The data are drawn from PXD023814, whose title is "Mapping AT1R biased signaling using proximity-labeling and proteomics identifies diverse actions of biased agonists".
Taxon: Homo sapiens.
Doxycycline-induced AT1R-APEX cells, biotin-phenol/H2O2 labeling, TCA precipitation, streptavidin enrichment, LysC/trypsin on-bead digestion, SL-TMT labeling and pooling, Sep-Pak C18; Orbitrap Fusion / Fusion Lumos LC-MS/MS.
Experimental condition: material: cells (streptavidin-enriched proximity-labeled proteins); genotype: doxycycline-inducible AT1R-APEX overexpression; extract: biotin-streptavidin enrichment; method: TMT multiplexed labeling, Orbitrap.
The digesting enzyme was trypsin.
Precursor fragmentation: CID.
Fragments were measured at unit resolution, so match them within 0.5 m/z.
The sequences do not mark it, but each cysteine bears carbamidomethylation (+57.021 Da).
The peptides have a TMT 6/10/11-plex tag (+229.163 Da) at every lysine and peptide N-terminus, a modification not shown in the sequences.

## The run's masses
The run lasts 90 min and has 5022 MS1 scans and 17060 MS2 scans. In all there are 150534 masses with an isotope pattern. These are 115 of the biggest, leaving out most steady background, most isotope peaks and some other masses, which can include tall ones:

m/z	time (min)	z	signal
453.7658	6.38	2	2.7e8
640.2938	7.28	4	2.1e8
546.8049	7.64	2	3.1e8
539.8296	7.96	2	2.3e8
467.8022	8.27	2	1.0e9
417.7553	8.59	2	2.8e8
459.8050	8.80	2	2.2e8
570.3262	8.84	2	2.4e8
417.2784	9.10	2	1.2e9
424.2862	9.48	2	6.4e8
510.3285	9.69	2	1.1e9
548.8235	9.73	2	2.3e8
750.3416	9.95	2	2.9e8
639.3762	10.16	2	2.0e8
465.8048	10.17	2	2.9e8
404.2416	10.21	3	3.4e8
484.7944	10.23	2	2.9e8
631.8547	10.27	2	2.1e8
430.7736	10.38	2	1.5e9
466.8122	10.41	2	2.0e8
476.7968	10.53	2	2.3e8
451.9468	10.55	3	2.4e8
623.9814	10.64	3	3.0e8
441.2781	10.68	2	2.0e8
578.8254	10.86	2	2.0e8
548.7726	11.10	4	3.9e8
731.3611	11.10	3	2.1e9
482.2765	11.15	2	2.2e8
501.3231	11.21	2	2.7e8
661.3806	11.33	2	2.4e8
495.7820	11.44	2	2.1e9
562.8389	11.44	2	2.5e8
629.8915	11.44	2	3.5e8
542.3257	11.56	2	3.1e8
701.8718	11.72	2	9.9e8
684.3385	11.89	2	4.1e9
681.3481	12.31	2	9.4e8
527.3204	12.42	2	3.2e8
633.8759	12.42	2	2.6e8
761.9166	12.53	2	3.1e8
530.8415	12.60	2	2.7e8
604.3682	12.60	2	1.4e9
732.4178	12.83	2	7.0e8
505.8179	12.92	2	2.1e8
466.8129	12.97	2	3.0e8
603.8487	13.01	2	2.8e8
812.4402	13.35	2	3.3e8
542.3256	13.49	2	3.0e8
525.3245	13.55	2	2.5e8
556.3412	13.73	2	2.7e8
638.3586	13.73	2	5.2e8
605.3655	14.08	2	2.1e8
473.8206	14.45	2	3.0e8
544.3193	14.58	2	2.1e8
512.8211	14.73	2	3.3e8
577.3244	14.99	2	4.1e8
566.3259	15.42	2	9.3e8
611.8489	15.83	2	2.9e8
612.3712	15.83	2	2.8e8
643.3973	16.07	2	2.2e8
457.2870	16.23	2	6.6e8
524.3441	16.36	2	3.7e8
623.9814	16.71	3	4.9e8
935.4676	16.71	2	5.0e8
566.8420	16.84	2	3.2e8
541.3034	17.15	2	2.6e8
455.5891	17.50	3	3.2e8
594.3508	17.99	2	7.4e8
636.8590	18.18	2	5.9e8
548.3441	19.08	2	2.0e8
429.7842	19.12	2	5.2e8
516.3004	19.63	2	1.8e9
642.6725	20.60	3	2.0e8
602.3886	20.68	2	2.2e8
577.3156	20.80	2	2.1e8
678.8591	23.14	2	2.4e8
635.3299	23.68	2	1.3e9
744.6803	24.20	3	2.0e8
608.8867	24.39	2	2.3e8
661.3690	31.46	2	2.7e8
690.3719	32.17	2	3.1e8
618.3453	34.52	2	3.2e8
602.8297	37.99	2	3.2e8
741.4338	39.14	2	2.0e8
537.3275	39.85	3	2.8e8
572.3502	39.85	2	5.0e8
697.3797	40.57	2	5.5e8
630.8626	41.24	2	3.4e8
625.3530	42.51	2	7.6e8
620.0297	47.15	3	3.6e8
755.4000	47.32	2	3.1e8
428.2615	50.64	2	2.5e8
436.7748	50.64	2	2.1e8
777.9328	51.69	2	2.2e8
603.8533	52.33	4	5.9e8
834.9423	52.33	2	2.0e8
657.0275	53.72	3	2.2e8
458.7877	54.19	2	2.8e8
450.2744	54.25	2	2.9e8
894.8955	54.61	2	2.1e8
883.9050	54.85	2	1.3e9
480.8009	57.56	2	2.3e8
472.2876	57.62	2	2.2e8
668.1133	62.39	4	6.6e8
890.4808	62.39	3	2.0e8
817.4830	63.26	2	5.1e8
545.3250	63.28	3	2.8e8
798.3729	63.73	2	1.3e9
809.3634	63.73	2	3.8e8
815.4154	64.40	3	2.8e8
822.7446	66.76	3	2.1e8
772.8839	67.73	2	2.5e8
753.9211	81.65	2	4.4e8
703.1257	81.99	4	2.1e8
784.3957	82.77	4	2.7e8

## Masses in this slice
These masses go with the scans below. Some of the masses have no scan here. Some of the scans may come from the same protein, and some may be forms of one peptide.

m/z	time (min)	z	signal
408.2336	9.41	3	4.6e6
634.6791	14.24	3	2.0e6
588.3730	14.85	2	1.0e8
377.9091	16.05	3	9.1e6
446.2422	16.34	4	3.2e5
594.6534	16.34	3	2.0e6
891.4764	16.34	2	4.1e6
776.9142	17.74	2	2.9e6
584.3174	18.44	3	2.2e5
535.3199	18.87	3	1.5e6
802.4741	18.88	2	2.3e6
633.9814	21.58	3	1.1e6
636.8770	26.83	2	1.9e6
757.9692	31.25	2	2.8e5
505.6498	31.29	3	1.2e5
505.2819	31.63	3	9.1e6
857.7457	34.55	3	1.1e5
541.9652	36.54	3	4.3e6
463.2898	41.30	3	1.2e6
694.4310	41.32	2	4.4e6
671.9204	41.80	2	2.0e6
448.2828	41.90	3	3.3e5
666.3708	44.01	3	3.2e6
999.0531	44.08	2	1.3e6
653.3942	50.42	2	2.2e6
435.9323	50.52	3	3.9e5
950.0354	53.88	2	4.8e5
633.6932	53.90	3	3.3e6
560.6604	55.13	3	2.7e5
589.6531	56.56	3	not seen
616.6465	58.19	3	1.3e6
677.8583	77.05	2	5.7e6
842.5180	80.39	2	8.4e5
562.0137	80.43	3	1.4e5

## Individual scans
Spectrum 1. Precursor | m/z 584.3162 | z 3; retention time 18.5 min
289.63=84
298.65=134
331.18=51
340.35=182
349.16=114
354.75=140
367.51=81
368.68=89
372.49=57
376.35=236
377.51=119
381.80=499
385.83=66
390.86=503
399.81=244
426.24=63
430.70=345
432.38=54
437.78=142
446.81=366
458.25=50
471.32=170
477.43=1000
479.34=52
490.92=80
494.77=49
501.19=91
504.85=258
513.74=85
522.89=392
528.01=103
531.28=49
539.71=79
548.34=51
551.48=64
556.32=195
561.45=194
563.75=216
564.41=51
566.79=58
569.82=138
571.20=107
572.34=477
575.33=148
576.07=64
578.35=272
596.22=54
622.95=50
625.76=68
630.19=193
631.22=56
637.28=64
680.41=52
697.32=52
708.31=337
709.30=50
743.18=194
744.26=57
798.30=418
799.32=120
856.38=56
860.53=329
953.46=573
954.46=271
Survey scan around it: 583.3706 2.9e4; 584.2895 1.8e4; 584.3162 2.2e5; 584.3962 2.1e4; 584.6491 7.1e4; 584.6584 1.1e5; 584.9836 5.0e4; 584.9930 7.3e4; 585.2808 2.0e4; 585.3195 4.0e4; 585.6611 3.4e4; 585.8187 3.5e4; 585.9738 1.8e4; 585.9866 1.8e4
Interpreted peaks:
ion	m/z
y3	501.19
y4	630.19
y5	743.18
y6	856.38
y7	953.46
y7++	477.43
y8++	528.01
b3	596.22
b3++	298.65
b4	697.32
b4++	349.16
b5	798.30
b5++	399.81
b7++	504.85
b8++	561.45
b9++	625.76
y4 13C	631.22
y5 13C	744.26
b5 13C	799.32
y7 13C	954.46
Interpretation: HTQTTPLIEYYR (99%)
Source protein: Adenylate kinase 2, mitochondrial (AK2, P54819)

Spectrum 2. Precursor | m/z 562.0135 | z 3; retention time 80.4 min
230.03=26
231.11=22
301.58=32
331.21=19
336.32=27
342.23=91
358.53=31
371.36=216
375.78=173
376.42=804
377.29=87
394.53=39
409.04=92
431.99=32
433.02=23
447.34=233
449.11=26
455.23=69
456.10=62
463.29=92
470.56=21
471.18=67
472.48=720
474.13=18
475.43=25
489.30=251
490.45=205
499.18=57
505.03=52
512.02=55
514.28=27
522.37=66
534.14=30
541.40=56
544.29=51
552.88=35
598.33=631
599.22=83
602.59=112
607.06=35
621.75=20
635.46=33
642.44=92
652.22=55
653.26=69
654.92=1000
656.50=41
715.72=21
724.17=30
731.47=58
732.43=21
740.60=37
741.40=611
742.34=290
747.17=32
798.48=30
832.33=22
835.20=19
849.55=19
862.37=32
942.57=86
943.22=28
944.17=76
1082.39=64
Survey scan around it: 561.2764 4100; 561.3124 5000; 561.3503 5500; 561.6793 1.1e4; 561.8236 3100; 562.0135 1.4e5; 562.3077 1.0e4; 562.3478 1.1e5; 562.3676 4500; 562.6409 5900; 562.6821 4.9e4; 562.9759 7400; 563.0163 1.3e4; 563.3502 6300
Interpreted peaks:
ion	m/z
y1	376.42
y2	489.30
y3	602.59
y4	731.47
y6++	472.48
b4	642.44
b5	741.40
b5++	371.36
b8	1082.39
b9++	598.33
b10++	654.92
y6-H2O++	463.29
y1 13C	377.29
y4 13C	732.43
b5 13C	742.34
Interpretation: DLALVPDELLK (98%)
Source protein: Microtubule-associated serine/threonine-protein kinase 2 (MAST2, Q6P0Q8)

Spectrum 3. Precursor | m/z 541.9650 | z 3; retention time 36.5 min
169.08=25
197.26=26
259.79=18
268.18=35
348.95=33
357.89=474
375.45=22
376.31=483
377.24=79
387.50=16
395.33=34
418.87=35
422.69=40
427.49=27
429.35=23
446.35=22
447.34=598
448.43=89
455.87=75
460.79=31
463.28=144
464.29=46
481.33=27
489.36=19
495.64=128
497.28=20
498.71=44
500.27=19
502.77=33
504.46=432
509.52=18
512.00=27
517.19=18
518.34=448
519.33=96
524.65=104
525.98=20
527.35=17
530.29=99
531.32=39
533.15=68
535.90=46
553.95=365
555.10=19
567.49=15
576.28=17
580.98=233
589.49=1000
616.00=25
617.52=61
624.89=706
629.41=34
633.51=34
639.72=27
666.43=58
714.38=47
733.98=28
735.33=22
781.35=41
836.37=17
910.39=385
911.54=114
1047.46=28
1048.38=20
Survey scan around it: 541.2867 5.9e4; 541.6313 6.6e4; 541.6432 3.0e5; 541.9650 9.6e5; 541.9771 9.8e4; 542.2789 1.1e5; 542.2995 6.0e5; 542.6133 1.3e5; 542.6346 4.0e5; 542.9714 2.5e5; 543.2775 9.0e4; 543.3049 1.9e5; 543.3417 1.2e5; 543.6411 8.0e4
Interpreted peaks:
ion	m/z
y1	376.31
y2	447.34
y3	518.34
y4	617.52
y5	714.38
y5++	357.89
b4	666.43
b5	781.35
b6	910.39
b6++	455.87
b7++	504.46
b8++	553.95
b9++	589.49
b10++	624.89
y2-H2O	429.35
y1 13C	377.24
y3 13C	519.33
b6 13C	911.54
Interpretation: AFSMDEPVAAK (99%)
Source protein: G-protein coupled receptor family C group 5 member C (GPRC5C, Q9NQ84)

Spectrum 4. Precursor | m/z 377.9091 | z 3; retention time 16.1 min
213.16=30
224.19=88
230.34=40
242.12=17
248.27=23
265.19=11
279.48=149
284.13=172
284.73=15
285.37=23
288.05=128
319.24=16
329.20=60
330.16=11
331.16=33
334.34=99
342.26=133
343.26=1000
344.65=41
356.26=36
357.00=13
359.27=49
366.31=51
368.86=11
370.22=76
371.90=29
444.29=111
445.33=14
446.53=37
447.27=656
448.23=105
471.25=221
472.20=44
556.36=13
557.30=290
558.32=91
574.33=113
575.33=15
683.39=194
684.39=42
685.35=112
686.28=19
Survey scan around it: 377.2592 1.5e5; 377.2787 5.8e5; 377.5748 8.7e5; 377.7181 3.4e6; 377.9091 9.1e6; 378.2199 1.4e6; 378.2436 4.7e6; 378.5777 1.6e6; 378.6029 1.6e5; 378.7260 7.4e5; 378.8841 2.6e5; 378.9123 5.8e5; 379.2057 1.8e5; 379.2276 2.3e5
Interpreted peaks:
ion	m/z
y2	447.27
y2++	224.19
y4++	288.05
y5++	344.65
b2	444.29
b3	557.30
b5	685.35
b5++	343.26
y1-NH3	359.27
b5-H2O++	334.34
b2 13C	445.33
y2 13C	448.23
b3 13C	558.32
b5 13C	686.28
Interpretation: DVLGAAK (80%)
Source protein: Probable ATP-dependent RNA helicase DDX10 (DDX10, Q13206), if the peptide is right

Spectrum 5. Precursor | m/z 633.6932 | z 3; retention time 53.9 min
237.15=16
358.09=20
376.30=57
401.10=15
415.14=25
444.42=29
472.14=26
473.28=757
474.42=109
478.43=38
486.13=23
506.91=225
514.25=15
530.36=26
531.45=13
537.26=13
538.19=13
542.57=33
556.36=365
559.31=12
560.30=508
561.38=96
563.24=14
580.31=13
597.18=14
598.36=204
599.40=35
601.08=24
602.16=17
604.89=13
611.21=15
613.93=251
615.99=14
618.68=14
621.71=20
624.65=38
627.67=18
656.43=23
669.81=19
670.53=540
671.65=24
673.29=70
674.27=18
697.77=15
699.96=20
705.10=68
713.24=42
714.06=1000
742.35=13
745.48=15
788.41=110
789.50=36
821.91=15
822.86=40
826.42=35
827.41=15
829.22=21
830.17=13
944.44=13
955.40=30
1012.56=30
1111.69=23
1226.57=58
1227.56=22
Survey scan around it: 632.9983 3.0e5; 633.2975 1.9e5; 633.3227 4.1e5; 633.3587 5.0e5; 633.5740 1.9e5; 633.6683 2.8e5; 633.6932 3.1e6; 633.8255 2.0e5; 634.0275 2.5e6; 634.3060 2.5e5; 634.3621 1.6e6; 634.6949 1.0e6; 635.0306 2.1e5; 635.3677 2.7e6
Interpreted peaks:
ion	m/z
y1	376.30
y2	473.28
y3	560.30
y4	673.29
y5	788.41
y6++	444.42
b4	598.36
b6	826.42
b7	955.40
b7++	478.43
b8	1012.56
b8++	506.91
b9	1111.69
b9++	556.36
b10	1226.57
b10++	613.93
b11++	670.53
b12++	714.06
y4-NH3	656.43
y2 13C	474.42
y3 13C	561.38
b4 13C	599.40
y4 13C	674.27
y5 13C	789.50
b6 13C	827.41
b10 13C	1227.56
Interpretation: SAPLPMEGVDISPK (99%)
Source protein: Peptidyl-prolyl cis-trans isomerase FKBP4 (FKBP4, Q02790)

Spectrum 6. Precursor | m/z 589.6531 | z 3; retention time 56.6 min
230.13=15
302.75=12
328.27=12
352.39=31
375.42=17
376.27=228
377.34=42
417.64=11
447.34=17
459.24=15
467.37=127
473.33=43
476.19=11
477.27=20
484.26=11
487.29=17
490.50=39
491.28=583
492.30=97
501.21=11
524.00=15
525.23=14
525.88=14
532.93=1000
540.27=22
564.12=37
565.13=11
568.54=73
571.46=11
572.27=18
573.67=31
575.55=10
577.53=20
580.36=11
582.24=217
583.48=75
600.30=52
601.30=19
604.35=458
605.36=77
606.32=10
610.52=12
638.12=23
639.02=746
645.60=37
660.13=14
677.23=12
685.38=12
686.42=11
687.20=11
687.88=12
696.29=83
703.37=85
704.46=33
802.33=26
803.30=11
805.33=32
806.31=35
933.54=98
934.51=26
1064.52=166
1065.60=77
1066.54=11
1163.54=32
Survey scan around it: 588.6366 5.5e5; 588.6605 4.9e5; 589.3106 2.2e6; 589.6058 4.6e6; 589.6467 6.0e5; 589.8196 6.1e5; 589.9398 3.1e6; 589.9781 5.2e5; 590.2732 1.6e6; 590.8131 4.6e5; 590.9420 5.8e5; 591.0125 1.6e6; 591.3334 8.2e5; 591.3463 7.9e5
Interpreted peaks:
ion	m/z
y1	376.27
y2	491.28
y3	604.35
y4	703.37
y4++	352.39
b3	600.30
b5	802.33
b6	933.54
b6++	467.37
b7	1064.52
b7++	532.93
b8	1163.54
b9++	639.02
b10++	696.29
y2-H2O	473.33
b8++ or b3-H2O	582.24
y1 13C	377.34
y2 13C	492.30
b3 13C	601.30
y3 13C	605.36
y4 13C	704.46
b5 13C	803.30
b6 13C	934.51
b7 13C	1065.60
Interpretation: EQLSDMMVLDK (99%)
Source protein: Ras GTPase-activating-like protein IQGAP3 (IQGAP3, Q86VI3)

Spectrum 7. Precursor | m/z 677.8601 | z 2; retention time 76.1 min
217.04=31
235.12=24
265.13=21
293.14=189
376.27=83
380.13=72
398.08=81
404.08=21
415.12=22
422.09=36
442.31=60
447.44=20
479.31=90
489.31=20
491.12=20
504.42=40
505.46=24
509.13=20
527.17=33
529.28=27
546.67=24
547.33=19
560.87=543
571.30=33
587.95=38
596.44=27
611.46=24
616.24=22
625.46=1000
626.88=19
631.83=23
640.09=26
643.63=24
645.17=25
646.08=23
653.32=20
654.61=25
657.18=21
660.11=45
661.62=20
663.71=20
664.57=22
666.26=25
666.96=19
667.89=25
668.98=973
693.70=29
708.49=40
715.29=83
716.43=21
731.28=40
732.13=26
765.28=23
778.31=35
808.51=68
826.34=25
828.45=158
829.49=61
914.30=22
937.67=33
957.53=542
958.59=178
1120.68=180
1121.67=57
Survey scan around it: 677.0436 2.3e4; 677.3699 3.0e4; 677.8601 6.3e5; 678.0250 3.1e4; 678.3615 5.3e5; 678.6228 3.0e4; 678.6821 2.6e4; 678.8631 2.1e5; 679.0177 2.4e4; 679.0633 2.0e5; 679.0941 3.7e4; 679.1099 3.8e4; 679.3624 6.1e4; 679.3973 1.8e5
Interpreted peaks:
ion	m/z
y2	235.12
y3	398.08
y4	527.17
y6	826.34
b2	442.31
b3	529.28
b4	715.29
b5	828.45
b6	957.53
b7	1120.68
y2-H2O	217.04
y3-H2O	380.13
y4-H2O	509.13
p-H2O++	668.98
b4 13C	716.43
b5 13C	829.49
b6 13C	958.59
b7 13C	1121.67
Interpretation: IVSWLEYES (99%)
Source protein: Peptidyl-prolyl cis-trans isomerase FKBP4 (FKBP4, Q02790)

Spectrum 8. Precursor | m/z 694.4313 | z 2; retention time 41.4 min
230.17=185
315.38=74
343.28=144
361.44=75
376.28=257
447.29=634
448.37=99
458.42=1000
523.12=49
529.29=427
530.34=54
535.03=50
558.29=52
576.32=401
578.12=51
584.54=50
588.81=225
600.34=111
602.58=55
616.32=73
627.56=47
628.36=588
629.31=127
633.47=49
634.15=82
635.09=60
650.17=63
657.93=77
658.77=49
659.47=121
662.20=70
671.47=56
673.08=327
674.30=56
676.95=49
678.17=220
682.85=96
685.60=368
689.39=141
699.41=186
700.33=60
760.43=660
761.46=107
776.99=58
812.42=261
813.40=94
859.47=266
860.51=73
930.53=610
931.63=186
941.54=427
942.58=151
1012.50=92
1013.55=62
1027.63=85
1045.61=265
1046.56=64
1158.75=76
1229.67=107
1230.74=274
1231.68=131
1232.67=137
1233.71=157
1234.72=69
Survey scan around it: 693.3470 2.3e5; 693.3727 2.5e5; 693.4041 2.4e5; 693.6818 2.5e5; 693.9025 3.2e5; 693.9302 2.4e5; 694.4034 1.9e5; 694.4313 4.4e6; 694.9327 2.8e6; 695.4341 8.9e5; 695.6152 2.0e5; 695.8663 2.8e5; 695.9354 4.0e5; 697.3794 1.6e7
Interpreted peaks:
ion	m/z
y1	376.28
y2	447.29
y3	576.32
y4	689.39
y5	760.43
y6	859.47
y7	930.53
y8	1045.61
b1	343.28
b2	458.42
b3	529.29
b4	628.36
b5	699.41
b6	812.42
b7	941.54
b8	1012.50
y3-H2O	558.29
y8-H2O	1027.63
a1	315.38
a4	600.34
p-H2O++	685.60
y2 13C	448.37
b3 13C	530.34
b4 13C	629.31
b5 13C	700.33
y5 13C	761.46
b6 13C	813.40
y6 13C	860.51
y7 13C	931.63
b7 13C	942.58
b8 13C	1013.55
y8 13C	1046.56
Interpretation: LDAVAIEAK (99%)
Source protein: Ankyrin repeat- and BTB/POZ domain-containing protein 3 (ABTB3, A6QL63)

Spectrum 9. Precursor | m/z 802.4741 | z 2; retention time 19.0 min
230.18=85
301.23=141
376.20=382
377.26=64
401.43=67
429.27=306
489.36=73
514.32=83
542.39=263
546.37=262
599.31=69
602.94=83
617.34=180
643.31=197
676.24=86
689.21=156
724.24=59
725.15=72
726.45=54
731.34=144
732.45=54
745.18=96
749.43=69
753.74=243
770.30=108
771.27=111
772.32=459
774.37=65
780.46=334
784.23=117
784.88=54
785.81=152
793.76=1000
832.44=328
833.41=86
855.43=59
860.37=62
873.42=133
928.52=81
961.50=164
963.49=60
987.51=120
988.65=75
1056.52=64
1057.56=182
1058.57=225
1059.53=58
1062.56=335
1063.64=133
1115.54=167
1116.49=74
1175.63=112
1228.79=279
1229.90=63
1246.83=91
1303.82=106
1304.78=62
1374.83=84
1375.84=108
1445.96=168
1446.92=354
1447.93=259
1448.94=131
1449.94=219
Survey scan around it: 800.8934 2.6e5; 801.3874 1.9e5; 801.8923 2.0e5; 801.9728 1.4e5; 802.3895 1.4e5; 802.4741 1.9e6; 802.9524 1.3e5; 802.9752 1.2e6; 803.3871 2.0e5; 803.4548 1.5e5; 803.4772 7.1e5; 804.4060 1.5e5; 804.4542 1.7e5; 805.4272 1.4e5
Interpreted peaks:
ion	m/z
y1	376.20
y2	489.36
y3	546.37
y4	617.34
y5	731.34
y6	832.44
y7	961.50
y8	1062.56
y9	1175.63
y10	1303.82
b1	301.23
b2	429.27
b3	542.39
b4	643.31
b5	772.32
b6	873.42
b7	987.51
b8	1058.57
b9	1115.54
y4-H2O	599.31
b6-H2O	855.43
a3	514.32
p-H2O++	793.76
y1 13C	377.26
y5 13C	732.45
y6 13C	833.41
b7 13C	988.65
b8 13C	1059.53
y8 13C	1063.64
b9 13C	1116.49
y10 13C	1304.78
Interpretation: AQLTETNAGIK (99%)
Source protein: Phospholipid-transporting ATPase IF (ATP11B, Q9Y2G3)

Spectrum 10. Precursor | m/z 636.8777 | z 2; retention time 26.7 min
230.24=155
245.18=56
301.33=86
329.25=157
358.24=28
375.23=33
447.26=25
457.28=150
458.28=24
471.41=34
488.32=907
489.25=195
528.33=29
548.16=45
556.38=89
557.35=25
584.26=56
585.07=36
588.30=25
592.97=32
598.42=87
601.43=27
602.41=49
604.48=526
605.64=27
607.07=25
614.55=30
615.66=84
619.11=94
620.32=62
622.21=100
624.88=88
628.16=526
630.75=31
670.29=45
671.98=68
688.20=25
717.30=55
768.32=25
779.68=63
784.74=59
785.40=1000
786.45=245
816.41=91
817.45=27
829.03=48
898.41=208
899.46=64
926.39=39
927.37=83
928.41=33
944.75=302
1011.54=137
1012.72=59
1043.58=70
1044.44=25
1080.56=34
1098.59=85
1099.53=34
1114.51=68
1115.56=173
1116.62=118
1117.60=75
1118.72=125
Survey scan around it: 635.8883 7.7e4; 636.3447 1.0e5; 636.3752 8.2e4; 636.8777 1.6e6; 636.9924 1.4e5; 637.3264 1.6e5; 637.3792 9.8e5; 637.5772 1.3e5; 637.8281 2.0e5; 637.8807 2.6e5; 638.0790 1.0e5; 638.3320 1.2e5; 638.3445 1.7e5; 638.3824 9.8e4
Interpreted peaks:
ion	m/z
y3	375.23
y4	488.32
y6	717.30
y7	816.41
b1	329.25
b2	457.28
b3	556.38
b4	670.29
b5	785.40
b6	898.41
b7	1011.54
b8	1098.59
y3-NH3	358.24
y8-H2O	926.39
b5-NH3	768.32
b8-H2O	1080.56
a1	301.33
a3	528.33
p-H2O++	628.16
b2 13C	458.28
y4 13C	489.25
b3 13C	557.35
b5 13C	786.45
y7 13C	817.45
b6 13C	899.46
b7 13C	1012.72
b8 13C	1099.53
Interpretation: VQVNDIISR (99%)
Source protein: Protein FAM171B (FAM171B, Q6P995)

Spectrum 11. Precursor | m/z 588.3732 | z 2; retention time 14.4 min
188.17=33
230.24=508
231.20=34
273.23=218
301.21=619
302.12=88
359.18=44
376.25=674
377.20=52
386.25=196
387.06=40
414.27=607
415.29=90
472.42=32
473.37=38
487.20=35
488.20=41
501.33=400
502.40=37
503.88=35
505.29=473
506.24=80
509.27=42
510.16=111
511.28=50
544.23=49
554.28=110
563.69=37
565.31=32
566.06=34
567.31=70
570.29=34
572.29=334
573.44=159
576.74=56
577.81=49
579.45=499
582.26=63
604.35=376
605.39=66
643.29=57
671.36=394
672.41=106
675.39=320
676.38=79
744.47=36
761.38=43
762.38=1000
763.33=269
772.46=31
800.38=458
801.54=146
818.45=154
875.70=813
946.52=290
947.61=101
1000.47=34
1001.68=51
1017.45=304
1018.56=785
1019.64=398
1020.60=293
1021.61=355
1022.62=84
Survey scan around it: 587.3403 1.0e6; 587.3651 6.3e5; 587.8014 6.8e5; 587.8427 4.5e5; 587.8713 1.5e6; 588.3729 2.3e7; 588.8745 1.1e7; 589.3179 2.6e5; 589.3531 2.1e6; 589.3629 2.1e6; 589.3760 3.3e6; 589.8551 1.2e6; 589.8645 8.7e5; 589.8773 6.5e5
Interpreted peaks:
ion	m/z
y1	376.25
y2	505.29
y3	604.35
y4	675.39
y5	762.38
y6	875.70
b1	301.21
b2	414.27
b3	501.33
b4	572.29
b5	671.36
b6	800.38
y1-NH3	359.18
y2-H2O	487.20
y2-NH3	488.20
y5-H2O	744.47
b4-H2O	554.28
a1	273.23
a2	386.25
a3	473.37
a6	772.46
p-H2O++	579.45
y1 13C	377.20
b2 13C	415.29
b3 13C	502.40
y2 13C	506.24
b4 13C	573.44
y3 13C	605.39
b5 13C	672.41
y4 13C	676.38
y5 13C	763.33
b6 13C	801.54
Interpretation: AISAVEK (99%)
Source protein: Separin (ESPL1, Q14674)

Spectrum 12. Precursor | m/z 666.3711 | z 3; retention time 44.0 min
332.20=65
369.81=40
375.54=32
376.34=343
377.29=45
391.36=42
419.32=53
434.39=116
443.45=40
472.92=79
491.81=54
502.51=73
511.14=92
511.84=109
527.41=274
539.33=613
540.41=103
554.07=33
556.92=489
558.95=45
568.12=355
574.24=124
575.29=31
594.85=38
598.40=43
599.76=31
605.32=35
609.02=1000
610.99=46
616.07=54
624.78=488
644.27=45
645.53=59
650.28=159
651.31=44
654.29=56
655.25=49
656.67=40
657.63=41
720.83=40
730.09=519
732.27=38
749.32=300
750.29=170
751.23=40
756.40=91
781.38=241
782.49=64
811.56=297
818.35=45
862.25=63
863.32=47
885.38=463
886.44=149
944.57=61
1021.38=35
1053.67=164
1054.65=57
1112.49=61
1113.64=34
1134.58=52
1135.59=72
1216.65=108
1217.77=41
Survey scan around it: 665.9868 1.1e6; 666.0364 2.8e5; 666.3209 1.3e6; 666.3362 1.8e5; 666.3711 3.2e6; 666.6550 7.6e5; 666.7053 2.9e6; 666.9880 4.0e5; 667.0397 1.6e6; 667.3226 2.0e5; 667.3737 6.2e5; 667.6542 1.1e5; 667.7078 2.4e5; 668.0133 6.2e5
Interpreted peaks:
ion	m/z
y1	376.34
y2	539.33
y4	781.38
y5	944.57
y7	1112.49
y7++	556.92
b4	598.40
b6	756.40
b7	885.38
b7++	443.45
b8++	491.81
b9	1053.67
b10	1216.65
b10++	609.02
b12++	730.09
b13++	811.56
y3-H2O	650.28
b7-H2O++	434.39
b3 or b9++	527.41
y1 13C	377.29
y2 13C	540.41
y4 13C	782.49
b7 13C	886.44
b9 13C	1054.65
y7 13C	1113.64
b10 13C	1217.77
Interpretation: ISPAGTEPAYIEYK (99%)
Source protein: Disco-interacting protein 2 homolog B (DIP2B, Q9P265)

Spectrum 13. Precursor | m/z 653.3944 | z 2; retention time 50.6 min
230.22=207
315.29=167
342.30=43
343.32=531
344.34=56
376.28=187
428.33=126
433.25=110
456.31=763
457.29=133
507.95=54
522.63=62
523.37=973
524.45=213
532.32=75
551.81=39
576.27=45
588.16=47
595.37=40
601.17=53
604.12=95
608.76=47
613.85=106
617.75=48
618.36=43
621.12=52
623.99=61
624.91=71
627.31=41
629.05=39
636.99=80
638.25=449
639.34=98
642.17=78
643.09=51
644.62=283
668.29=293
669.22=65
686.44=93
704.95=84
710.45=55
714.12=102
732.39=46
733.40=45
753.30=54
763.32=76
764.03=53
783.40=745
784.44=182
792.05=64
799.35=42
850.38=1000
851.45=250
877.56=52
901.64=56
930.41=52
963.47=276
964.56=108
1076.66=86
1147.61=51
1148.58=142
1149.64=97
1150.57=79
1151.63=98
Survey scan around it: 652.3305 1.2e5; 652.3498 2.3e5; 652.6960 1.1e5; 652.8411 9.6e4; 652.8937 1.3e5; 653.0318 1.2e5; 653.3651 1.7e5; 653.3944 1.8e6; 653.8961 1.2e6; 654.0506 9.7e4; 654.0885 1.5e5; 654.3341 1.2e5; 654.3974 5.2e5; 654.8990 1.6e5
Interpreted peaks:
ion	m/z
y1	376.28
y2	523.37
y3	638.25
y4	753.30
y5	850.38
y6	963.47
b1	343.32
b2	456.31
b4	668.29
b5	783.40
b6	930.41
a1	315.29
a2	428.33
p-H2O++	644.62
b2 13C	457.29
y2 13C	524.45
y3 13C	639.34
b4 13C	669.22
b5 13C	784.44
y5 13C	851.45
y6 13C	964.56
Interpretation: LLPDDFK (98%)
Source protein: Zinc finger FYVE domain-containing protein 16 (ZFYVE16, Q7Z3T8) (or a close relative)

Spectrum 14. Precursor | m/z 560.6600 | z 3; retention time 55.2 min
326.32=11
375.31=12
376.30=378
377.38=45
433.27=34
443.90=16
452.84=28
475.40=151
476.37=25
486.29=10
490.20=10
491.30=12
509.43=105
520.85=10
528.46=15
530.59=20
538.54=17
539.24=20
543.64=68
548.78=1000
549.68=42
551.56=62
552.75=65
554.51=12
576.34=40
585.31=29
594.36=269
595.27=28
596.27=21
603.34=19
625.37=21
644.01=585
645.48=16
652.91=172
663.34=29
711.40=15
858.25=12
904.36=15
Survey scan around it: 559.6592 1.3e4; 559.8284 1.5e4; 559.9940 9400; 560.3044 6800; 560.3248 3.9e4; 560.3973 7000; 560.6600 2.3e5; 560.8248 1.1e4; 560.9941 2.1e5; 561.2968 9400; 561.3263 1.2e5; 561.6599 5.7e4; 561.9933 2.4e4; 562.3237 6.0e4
Interpreted peaks:
ion	m/z
y1	376.30
y2	475.40
y3	576.34
y4	663.34
b6++	452.84
b7++	509.43
b8++	552.75
b9-H2O++	594.36
b10-H2O++	644.01
y1 13C	377.38
y2 13C	476.37
Interpretation: EALMTELSTVK (99%)
Source protein: Early endosome antigen 1 (EEA1, Q15075)

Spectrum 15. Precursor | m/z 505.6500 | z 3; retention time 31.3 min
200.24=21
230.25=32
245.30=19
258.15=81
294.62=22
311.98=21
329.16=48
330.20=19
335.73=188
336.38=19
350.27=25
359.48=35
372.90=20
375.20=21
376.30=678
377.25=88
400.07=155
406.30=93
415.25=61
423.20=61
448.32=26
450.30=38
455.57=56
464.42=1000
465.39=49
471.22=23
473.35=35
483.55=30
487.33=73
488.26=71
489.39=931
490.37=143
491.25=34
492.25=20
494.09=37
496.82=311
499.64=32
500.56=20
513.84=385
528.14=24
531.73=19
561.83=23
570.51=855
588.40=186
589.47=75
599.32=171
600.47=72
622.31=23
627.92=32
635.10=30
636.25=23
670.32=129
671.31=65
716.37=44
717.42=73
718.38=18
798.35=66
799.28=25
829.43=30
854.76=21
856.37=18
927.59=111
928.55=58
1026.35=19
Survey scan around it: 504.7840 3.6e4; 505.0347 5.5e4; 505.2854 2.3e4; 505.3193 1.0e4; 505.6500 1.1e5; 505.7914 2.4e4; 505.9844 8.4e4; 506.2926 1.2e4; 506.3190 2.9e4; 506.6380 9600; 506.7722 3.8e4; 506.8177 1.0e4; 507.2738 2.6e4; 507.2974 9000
Interpreted peaks:
ion	m/z
y1	376.30
y2	489.39
y3	588.40
y4	717.42
b6	798.35
b7++	464.42
b8++	513.84
b9++	570.51
b7 or y6-NH3	927.59
y1 13C	377.25
y2 13C	490.37
y3 13C	589.47
y4 13C	718.38
b6 13C	799.28
Interpretation: GLGNQVEVLK (90%)
Source protein: Disco-interacting protein 2 homolog B (DIP2B, Q9P265)

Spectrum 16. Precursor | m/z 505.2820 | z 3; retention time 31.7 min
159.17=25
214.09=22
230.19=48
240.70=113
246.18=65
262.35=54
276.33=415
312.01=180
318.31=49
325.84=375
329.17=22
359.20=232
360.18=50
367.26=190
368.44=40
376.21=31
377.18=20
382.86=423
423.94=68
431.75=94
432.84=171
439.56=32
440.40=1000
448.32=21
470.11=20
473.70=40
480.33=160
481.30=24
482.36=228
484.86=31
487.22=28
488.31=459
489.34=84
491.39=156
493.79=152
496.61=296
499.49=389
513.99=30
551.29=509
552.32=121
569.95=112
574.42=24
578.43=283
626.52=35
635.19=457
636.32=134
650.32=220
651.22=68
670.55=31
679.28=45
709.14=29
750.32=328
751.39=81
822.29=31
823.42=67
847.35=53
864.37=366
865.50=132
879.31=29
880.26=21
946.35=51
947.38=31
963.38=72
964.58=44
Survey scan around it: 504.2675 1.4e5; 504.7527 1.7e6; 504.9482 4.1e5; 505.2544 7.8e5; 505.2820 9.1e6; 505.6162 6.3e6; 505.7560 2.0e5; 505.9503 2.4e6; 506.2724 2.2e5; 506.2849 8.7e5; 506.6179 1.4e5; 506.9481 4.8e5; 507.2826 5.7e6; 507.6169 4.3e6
Interpreted peaks:
ion	m/z
y2	246.18
y3	359.20
y4	488.31
y5++	318.31
y6	750.32
y7	864.37
y7++	432.84
y8	963.38
y8++	482.36
y10++	574.42
b1	367.26
b2	480.33
b2++	240.70
b3	551.29
b3++	276.33
b4	650.32
b4++	325.84
b5++	382.86
b6	879.31
b6++	440.40
b7++	513.99
b8++	578.43
b10++	670.55
y5 or b9++	635.19
p-H2O+++	499.49
y3 13C	360.18
b1 13C	368.44
b2 13C	481.30
y4 13C	489.34
b3 13C	552.32
b4 13C	651.22
y6 13C	751.39
y7 13C	865.50
b6 13C	880.26
y8 13C	964.58
Interpretation: HLAVNDFELAR (99%)
Source protein: Peptidyl-prolyl cis-trans isomerase FKBP4 (FKBP4, Q02790)

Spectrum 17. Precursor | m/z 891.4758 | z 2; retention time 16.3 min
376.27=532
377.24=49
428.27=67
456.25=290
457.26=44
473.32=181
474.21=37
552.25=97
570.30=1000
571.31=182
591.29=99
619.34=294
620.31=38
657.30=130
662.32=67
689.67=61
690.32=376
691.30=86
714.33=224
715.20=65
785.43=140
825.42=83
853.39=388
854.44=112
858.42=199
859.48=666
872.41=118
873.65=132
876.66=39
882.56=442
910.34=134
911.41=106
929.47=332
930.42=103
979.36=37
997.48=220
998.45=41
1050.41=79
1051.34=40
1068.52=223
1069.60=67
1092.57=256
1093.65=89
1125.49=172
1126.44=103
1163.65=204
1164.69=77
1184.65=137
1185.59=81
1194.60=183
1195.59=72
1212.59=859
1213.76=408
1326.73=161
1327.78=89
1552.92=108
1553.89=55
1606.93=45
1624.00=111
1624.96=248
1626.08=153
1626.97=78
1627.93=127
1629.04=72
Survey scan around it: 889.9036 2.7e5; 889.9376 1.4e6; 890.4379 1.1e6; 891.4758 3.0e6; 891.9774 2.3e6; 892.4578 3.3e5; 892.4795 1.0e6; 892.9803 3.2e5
Interpreted peaks:
ion	m/z
y1	376.27
y2	473.32
y3	570.30
y4	657.30
y5	714.33
y6	785.43
y7	872.41
y8	929.47
y9	1092.57
y10	1163.65
y11	1326.73
b2	456.25
b3	619.34
b4	690.32
b5	853.39
b6	910.34
b7	997.48
b8	1068.52
b9	1125.49
b10	1212.59
b7-H2O	979.36
b8-H2O	1050.41
b10-H2O	1194.60
a2	428.27
a3	591.29
a4	662.32
a5	825.42
p-H2O++	882.56
y1 13C	377.24
b2 13C	457.26
y2 13C	474.21
y3 13C	571.31
b3 13C	620.31
b4 13C	691.30
y5 13C	715.20
y8 13C	930.42
b7 13C	998.45
b8-H2O 13C	1051.34
b8 13C	1069.60
y9 13C	1093.65
b9 13C	1126.44
y10 13C	1164.69
b10-H2O 13C	1195.59
b10 13C	1213.76
y11 13C	1327.78
Interpretation: PEYAYGSAGSPPK (99%)
Source protein: Peptidyl-prolyl cis-trans isomerase FKBP4 (FKBP4, Q02790)

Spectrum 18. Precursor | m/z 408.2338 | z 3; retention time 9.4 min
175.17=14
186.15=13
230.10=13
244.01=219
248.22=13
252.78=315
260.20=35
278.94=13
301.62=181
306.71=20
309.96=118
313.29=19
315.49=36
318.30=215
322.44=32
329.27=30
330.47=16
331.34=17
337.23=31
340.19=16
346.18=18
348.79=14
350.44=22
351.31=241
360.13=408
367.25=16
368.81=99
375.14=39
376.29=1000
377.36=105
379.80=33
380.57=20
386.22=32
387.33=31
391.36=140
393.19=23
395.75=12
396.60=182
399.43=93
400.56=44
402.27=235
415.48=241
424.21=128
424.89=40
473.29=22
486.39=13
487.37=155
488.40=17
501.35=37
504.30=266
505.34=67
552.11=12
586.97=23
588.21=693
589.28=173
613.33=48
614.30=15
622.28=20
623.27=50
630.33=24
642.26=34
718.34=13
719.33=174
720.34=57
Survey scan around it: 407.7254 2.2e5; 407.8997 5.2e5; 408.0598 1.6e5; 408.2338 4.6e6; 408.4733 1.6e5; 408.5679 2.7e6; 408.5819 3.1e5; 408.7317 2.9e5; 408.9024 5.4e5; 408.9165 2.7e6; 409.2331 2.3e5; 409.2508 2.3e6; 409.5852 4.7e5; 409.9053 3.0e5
Interpreted peaks:
ion	m/z
y1	376.29
b6++	424.21
b6-H2O++	415.48
y4++ or b5++	360.13
y2-H2O or b3-H2O	487.37
p-H2O+++	402.27
y1 13C	377.36
Interpretation: GSMGREK (55%) or VSGDMQK (20%)

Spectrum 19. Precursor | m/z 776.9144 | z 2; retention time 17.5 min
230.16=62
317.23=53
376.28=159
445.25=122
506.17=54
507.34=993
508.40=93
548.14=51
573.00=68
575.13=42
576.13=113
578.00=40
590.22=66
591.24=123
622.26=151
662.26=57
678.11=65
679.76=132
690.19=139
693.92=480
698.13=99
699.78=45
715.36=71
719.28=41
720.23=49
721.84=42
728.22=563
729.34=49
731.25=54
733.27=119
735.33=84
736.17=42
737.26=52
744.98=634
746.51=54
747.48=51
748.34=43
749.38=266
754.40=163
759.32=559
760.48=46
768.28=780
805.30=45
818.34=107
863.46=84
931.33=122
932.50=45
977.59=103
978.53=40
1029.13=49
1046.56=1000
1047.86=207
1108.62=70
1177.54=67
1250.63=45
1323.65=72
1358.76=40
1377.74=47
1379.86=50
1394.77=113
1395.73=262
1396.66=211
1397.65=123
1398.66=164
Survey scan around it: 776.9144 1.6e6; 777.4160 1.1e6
Interpreted peaks:
ion	m/z
y1	376.28
y2	507.34
y3	622.26
y4	735.33
y5	863.46
y6	977.59
y7	1108.62
b1	317.23
b2	445.25
b3	576.13
b4	690.19
b5	818.34
b6	931.33
b7	1046.56
b8	1177.54
a3	548.14
a4	662.26
p-H2O++	768.28
y2 13C	508.40
y4 13C	736.17
b6 13C	932.50
y6 13C	978.53
Interpretation: SQMNQIDMK (99%)
Source protein: Zinc finger FYVE domain-containing protein 16 (ZFYVE16, Q7Z3T8)

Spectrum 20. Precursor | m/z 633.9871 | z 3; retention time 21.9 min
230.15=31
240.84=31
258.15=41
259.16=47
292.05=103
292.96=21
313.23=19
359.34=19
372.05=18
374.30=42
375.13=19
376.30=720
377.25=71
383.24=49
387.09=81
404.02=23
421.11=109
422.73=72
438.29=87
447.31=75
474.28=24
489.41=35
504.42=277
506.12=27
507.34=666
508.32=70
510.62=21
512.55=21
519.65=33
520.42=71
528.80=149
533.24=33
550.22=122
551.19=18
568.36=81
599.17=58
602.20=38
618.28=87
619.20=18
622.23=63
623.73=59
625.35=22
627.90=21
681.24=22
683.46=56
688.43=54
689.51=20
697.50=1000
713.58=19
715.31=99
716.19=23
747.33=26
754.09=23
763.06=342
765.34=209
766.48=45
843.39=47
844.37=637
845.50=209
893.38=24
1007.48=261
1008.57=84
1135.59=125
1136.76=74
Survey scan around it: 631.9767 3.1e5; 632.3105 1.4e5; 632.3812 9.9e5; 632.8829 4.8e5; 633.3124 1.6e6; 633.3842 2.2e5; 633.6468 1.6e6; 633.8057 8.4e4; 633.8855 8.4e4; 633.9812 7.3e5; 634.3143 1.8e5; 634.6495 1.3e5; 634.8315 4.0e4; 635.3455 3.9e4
Interpreted peaks:
ion	m/z
y1	376.30
y2	507.34
y4	765.34
y4++	383.24
y5	893.38
y5++	447.31
y6++	528.80
b2	474.28
b3	602.20
b4	715.31
b5	844.37
b5++	422.73
b6	1007.48
b6++	504.42
b7	1135.59
b7++	568.36
b9++	697.50
b10++	763.06
y3-H2O	618.28
y4-H2O	747.33
y5-H2O++	438.29
b9-H2O++	688.43
y1 13C	377.25
y2 13C	508.32
y3-H2O 13C	619.20
b4 13C	716.19
y4 13C	766.48
b5 13C	845.50
b6 13C	1008.57
b7 13C	1136.76
Interpretation: EDQLEYQEEMK (99%)
Source protein: Dedicator of cytokinesis protein 9 (DOCK9, Q9BZ29)

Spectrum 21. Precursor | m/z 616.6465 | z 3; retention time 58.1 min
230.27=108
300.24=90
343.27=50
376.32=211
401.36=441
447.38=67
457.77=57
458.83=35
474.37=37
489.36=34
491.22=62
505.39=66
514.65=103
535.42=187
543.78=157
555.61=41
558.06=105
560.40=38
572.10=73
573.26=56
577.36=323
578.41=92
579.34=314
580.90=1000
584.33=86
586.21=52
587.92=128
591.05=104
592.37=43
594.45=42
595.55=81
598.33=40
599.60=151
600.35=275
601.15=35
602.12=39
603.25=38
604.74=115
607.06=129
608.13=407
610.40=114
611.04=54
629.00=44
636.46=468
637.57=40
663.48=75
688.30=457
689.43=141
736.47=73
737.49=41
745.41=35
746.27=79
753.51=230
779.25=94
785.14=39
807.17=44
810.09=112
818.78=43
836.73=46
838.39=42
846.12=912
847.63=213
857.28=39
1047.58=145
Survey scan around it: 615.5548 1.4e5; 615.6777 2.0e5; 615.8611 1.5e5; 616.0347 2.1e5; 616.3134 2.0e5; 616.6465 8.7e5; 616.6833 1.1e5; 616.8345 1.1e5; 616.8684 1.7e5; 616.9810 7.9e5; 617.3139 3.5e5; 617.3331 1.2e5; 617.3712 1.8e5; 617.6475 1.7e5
Interpreted peaks:
ion	m/z
y1	376.32
y4	577.36
y6++	401.36
y9++	580.90
y12++	753.51
b1	343.27
b2	474.37
b7	1047.58
b9++	636.46
y4-NH3	560.40
b4 or y11++	688.30
y4 13C	578.41
Interpretation: IMVDMLDSDGSGK plus a sodium ion in place of a proton (+21.982 Da), site not determined (90%)
Source protein: Calpain-2 catalytic subunit (CAPN2, P17655)

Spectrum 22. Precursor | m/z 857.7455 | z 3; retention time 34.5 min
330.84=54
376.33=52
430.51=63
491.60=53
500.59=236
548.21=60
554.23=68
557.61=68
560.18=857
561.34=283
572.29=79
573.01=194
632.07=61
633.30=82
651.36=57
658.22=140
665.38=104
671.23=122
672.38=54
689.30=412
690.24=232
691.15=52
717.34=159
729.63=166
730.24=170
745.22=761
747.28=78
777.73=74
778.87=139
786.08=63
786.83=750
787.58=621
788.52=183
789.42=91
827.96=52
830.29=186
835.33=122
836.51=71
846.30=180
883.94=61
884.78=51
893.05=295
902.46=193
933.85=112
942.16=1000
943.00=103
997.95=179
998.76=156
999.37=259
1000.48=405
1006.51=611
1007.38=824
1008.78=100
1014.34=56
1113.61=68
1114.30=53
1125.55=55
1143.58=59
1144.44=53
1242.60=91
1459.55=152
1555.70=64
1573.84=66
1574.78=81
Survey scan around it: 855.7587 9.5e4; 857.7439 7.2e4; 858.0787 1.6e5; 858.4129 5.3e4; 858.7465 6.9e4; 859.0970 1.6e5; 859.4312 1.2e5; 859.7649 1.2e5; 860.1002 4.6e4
Interpreted peaks:
ion	m/z
y1	376.33
y3	560.18
y4	689.30
y6	902.46
y7	999.37
y7++	500.59
y8	1113.61
y8++	557.61
y9	1242.60
b3	658.22
b6	1014.34
b7	1143.58
b7++	572.29
b8++	665.38
b9++	730.24
b10++	786.83
b11++	835.33
b13++	942.16
b14++	1006.51
y4-H2O	671.23
y8-H2O++	548.21
b10-H2O++	777.73
y3 13C	561.34
y4 13C	690.24
b7 13C	1144.44
Interpretation: MHCPQMEWENPNVEPSK (99%)
Source protein: Ankyrin repeat- and BTB/POZ domain-containing protein 3 (ABTB3, A6QL63)

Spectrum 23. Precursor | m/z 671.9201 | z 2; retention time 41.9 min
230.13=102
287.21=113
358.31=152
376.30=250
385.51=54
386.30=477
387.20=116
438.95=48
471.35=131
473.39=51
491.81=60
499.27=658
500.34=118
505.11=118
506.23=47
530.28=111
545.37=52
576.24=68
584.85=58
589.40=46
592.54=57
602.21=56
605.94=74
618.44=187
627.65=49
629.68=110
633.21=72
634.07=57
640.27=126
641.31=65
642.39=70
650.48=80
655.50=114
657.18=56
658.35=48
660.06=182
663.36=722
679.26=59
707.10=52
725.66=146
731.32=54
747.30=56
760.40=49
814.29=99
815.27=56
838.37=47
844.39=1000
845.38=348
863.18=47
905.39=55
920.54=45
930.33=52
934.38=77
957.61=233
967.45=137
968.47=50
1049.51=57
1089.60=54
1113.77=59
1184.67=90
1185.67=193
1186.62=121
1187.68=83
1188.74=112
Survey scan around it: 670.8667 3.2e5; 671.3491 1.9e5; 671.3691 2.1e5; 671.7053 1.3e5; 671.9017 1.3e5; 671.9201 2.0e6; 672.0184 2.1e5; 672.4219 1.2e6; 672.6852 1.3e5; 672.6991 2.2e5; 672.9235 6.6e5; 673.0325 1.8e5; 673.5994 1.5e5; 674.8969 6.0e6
Interpreted peaks:
ion	m/z
y1	376.30
y2	505.11
y3	618.44
y5	844.39
y6	957.61
b1	287.21
b2	386.30
b3	499.27
b5	725.66
b6	838.37
b7	967.45
a3	471.35
a2 or y1-H2O	358.31
p-H2O++	663.36
b2 13C	387.20
b3 13C	500.34
y2 13C	506.23
y5 13C	845.38
b7 13C	968.47
Interpretation: GVIPELEK (99%)
Source protein: Solute carrier family 22 member 23 (SLC22A23, A1A5C7)

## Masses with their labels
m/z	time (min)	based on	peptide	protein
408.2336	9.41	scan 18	GSMGREK (uncertain)	-
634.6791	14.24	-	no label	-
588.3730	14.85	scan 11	AISAVEK	ESPL1
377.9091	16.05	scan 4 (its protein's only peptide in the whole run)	DVLGAAK (uncertain)	DDX10, if the peptide is right (rests on one peptide)
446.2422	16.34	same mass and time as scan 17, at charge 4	PEYAYGSAGSPPK	FKBP4
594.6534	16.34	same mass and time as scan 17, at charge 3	PEYAYGSAGSPPK	FKBP4
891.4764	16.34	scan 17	PEYAYGSAGSPPK	FKBP4
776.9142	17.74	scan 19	SQMNQIDMK	ZFYVE16
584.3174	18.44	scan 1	HTQTTPLIEYYR	AK2
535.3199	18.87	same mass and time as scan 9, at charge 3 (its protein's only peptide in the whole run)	AQLTETNAGIK	ATP11B (rests on one peptide)
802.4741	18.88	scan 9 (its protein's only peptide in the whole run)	AQLTETNAGIK	ATP11B (rests on one peptide)
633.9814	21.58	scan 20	EDQLEYQEEMK	DOCK9
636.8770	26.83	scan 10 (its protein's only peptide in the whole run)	VQVNDIISR	FAM171B (rests on one peptide)
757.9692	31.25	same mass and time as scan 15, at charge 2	GLGNQVEVLK	DIP2B
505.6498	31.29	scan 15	GLGNQVEVLK	DIP2B
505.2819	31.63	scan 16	HLAVNDFELAR	FKBP4
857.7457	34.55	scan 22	MHCPQMEWENPNVEPSK	ABTB3
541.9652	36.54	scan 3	AFSMDEPVAAK	GPRC5C
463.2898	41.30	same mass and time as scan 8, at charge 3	LDAVAIEAK	ABTB3
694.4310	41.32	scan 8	LDAVAIEAK	ABTB3
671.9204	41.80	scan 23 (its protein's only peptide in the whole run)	GVIPELEK	SLC22A23 (rests on one peptide)
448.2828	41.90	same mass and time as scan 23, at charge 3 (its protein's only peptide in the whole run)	GVIPELEK	SLC22A23 (rests on one peptide)
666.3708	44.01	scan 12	ISPAGTEPAYIEYK	DIP2B
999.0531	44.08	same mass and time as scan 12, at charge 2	ISPAGTEPAYIEYK	DIP2B
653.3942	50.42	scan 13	LLPDDFK	ZFYVE16 (or a close relative)
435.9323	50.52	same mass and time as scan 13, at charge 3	LLPDDFK	ZFYVE16 (or a close relative)
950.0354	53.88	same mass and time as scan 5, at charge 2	SAPLPMEGVDISPK	FKBP4
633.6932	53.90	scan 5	SAPLPMEGVDISPK	FKBP4
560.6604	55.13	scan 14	EALMTELSTVK	EEA1
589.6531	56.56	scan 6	EQLSDMMVLDK	IQGAP3
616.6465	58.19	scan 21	IMVDMLDSDGSGK and a sodium ion in place of a proton (+21.982 Da), position not fixed by the fragments	CAPN2
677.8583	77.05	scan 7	IVSWLEYES	FKBP4
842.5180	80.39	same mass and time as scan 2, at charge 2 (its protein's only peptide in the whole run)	DLALVPDELLK	MAST2 (rests on one peptide)
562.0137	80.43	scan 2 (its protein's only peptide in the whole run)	DLALVPDELLK	MAST2 (rests on one peptide)

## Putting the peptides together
- Scans 5, 7, 16 and 17: 4 peptides of Peptidyl-prolyl cis-trans isomerase FKBP4 (FKBP4, Q02790). These scans cover residues 15-28, 109-121, 296-304 and 363-373 of its 459 residues.
- Scans 8 and 22: 2 peptides of Ankyrin repeat- and BTB/POZ domain-containing protein 3 (ABTB3, A6QL63). These scans cover residues 474-490 and 559-567 of its 1104 residues.
- Scans 12 and 15: 2 peptides of Disco-interacting protein 2 homolog B (DIP2B, Q9P265). These scans cover residues 506-519 and 1261-1270 of its 1576 residues.
- Scans 13 and 19: 2 peptides of Zinc finger FYVE domain-containing protein 16 (ZFYVE16, Q7Z3T8). These scans cover residues 149-155 and 559-567 of its 1539 residues. 1 of the peptides could also come from a close relative.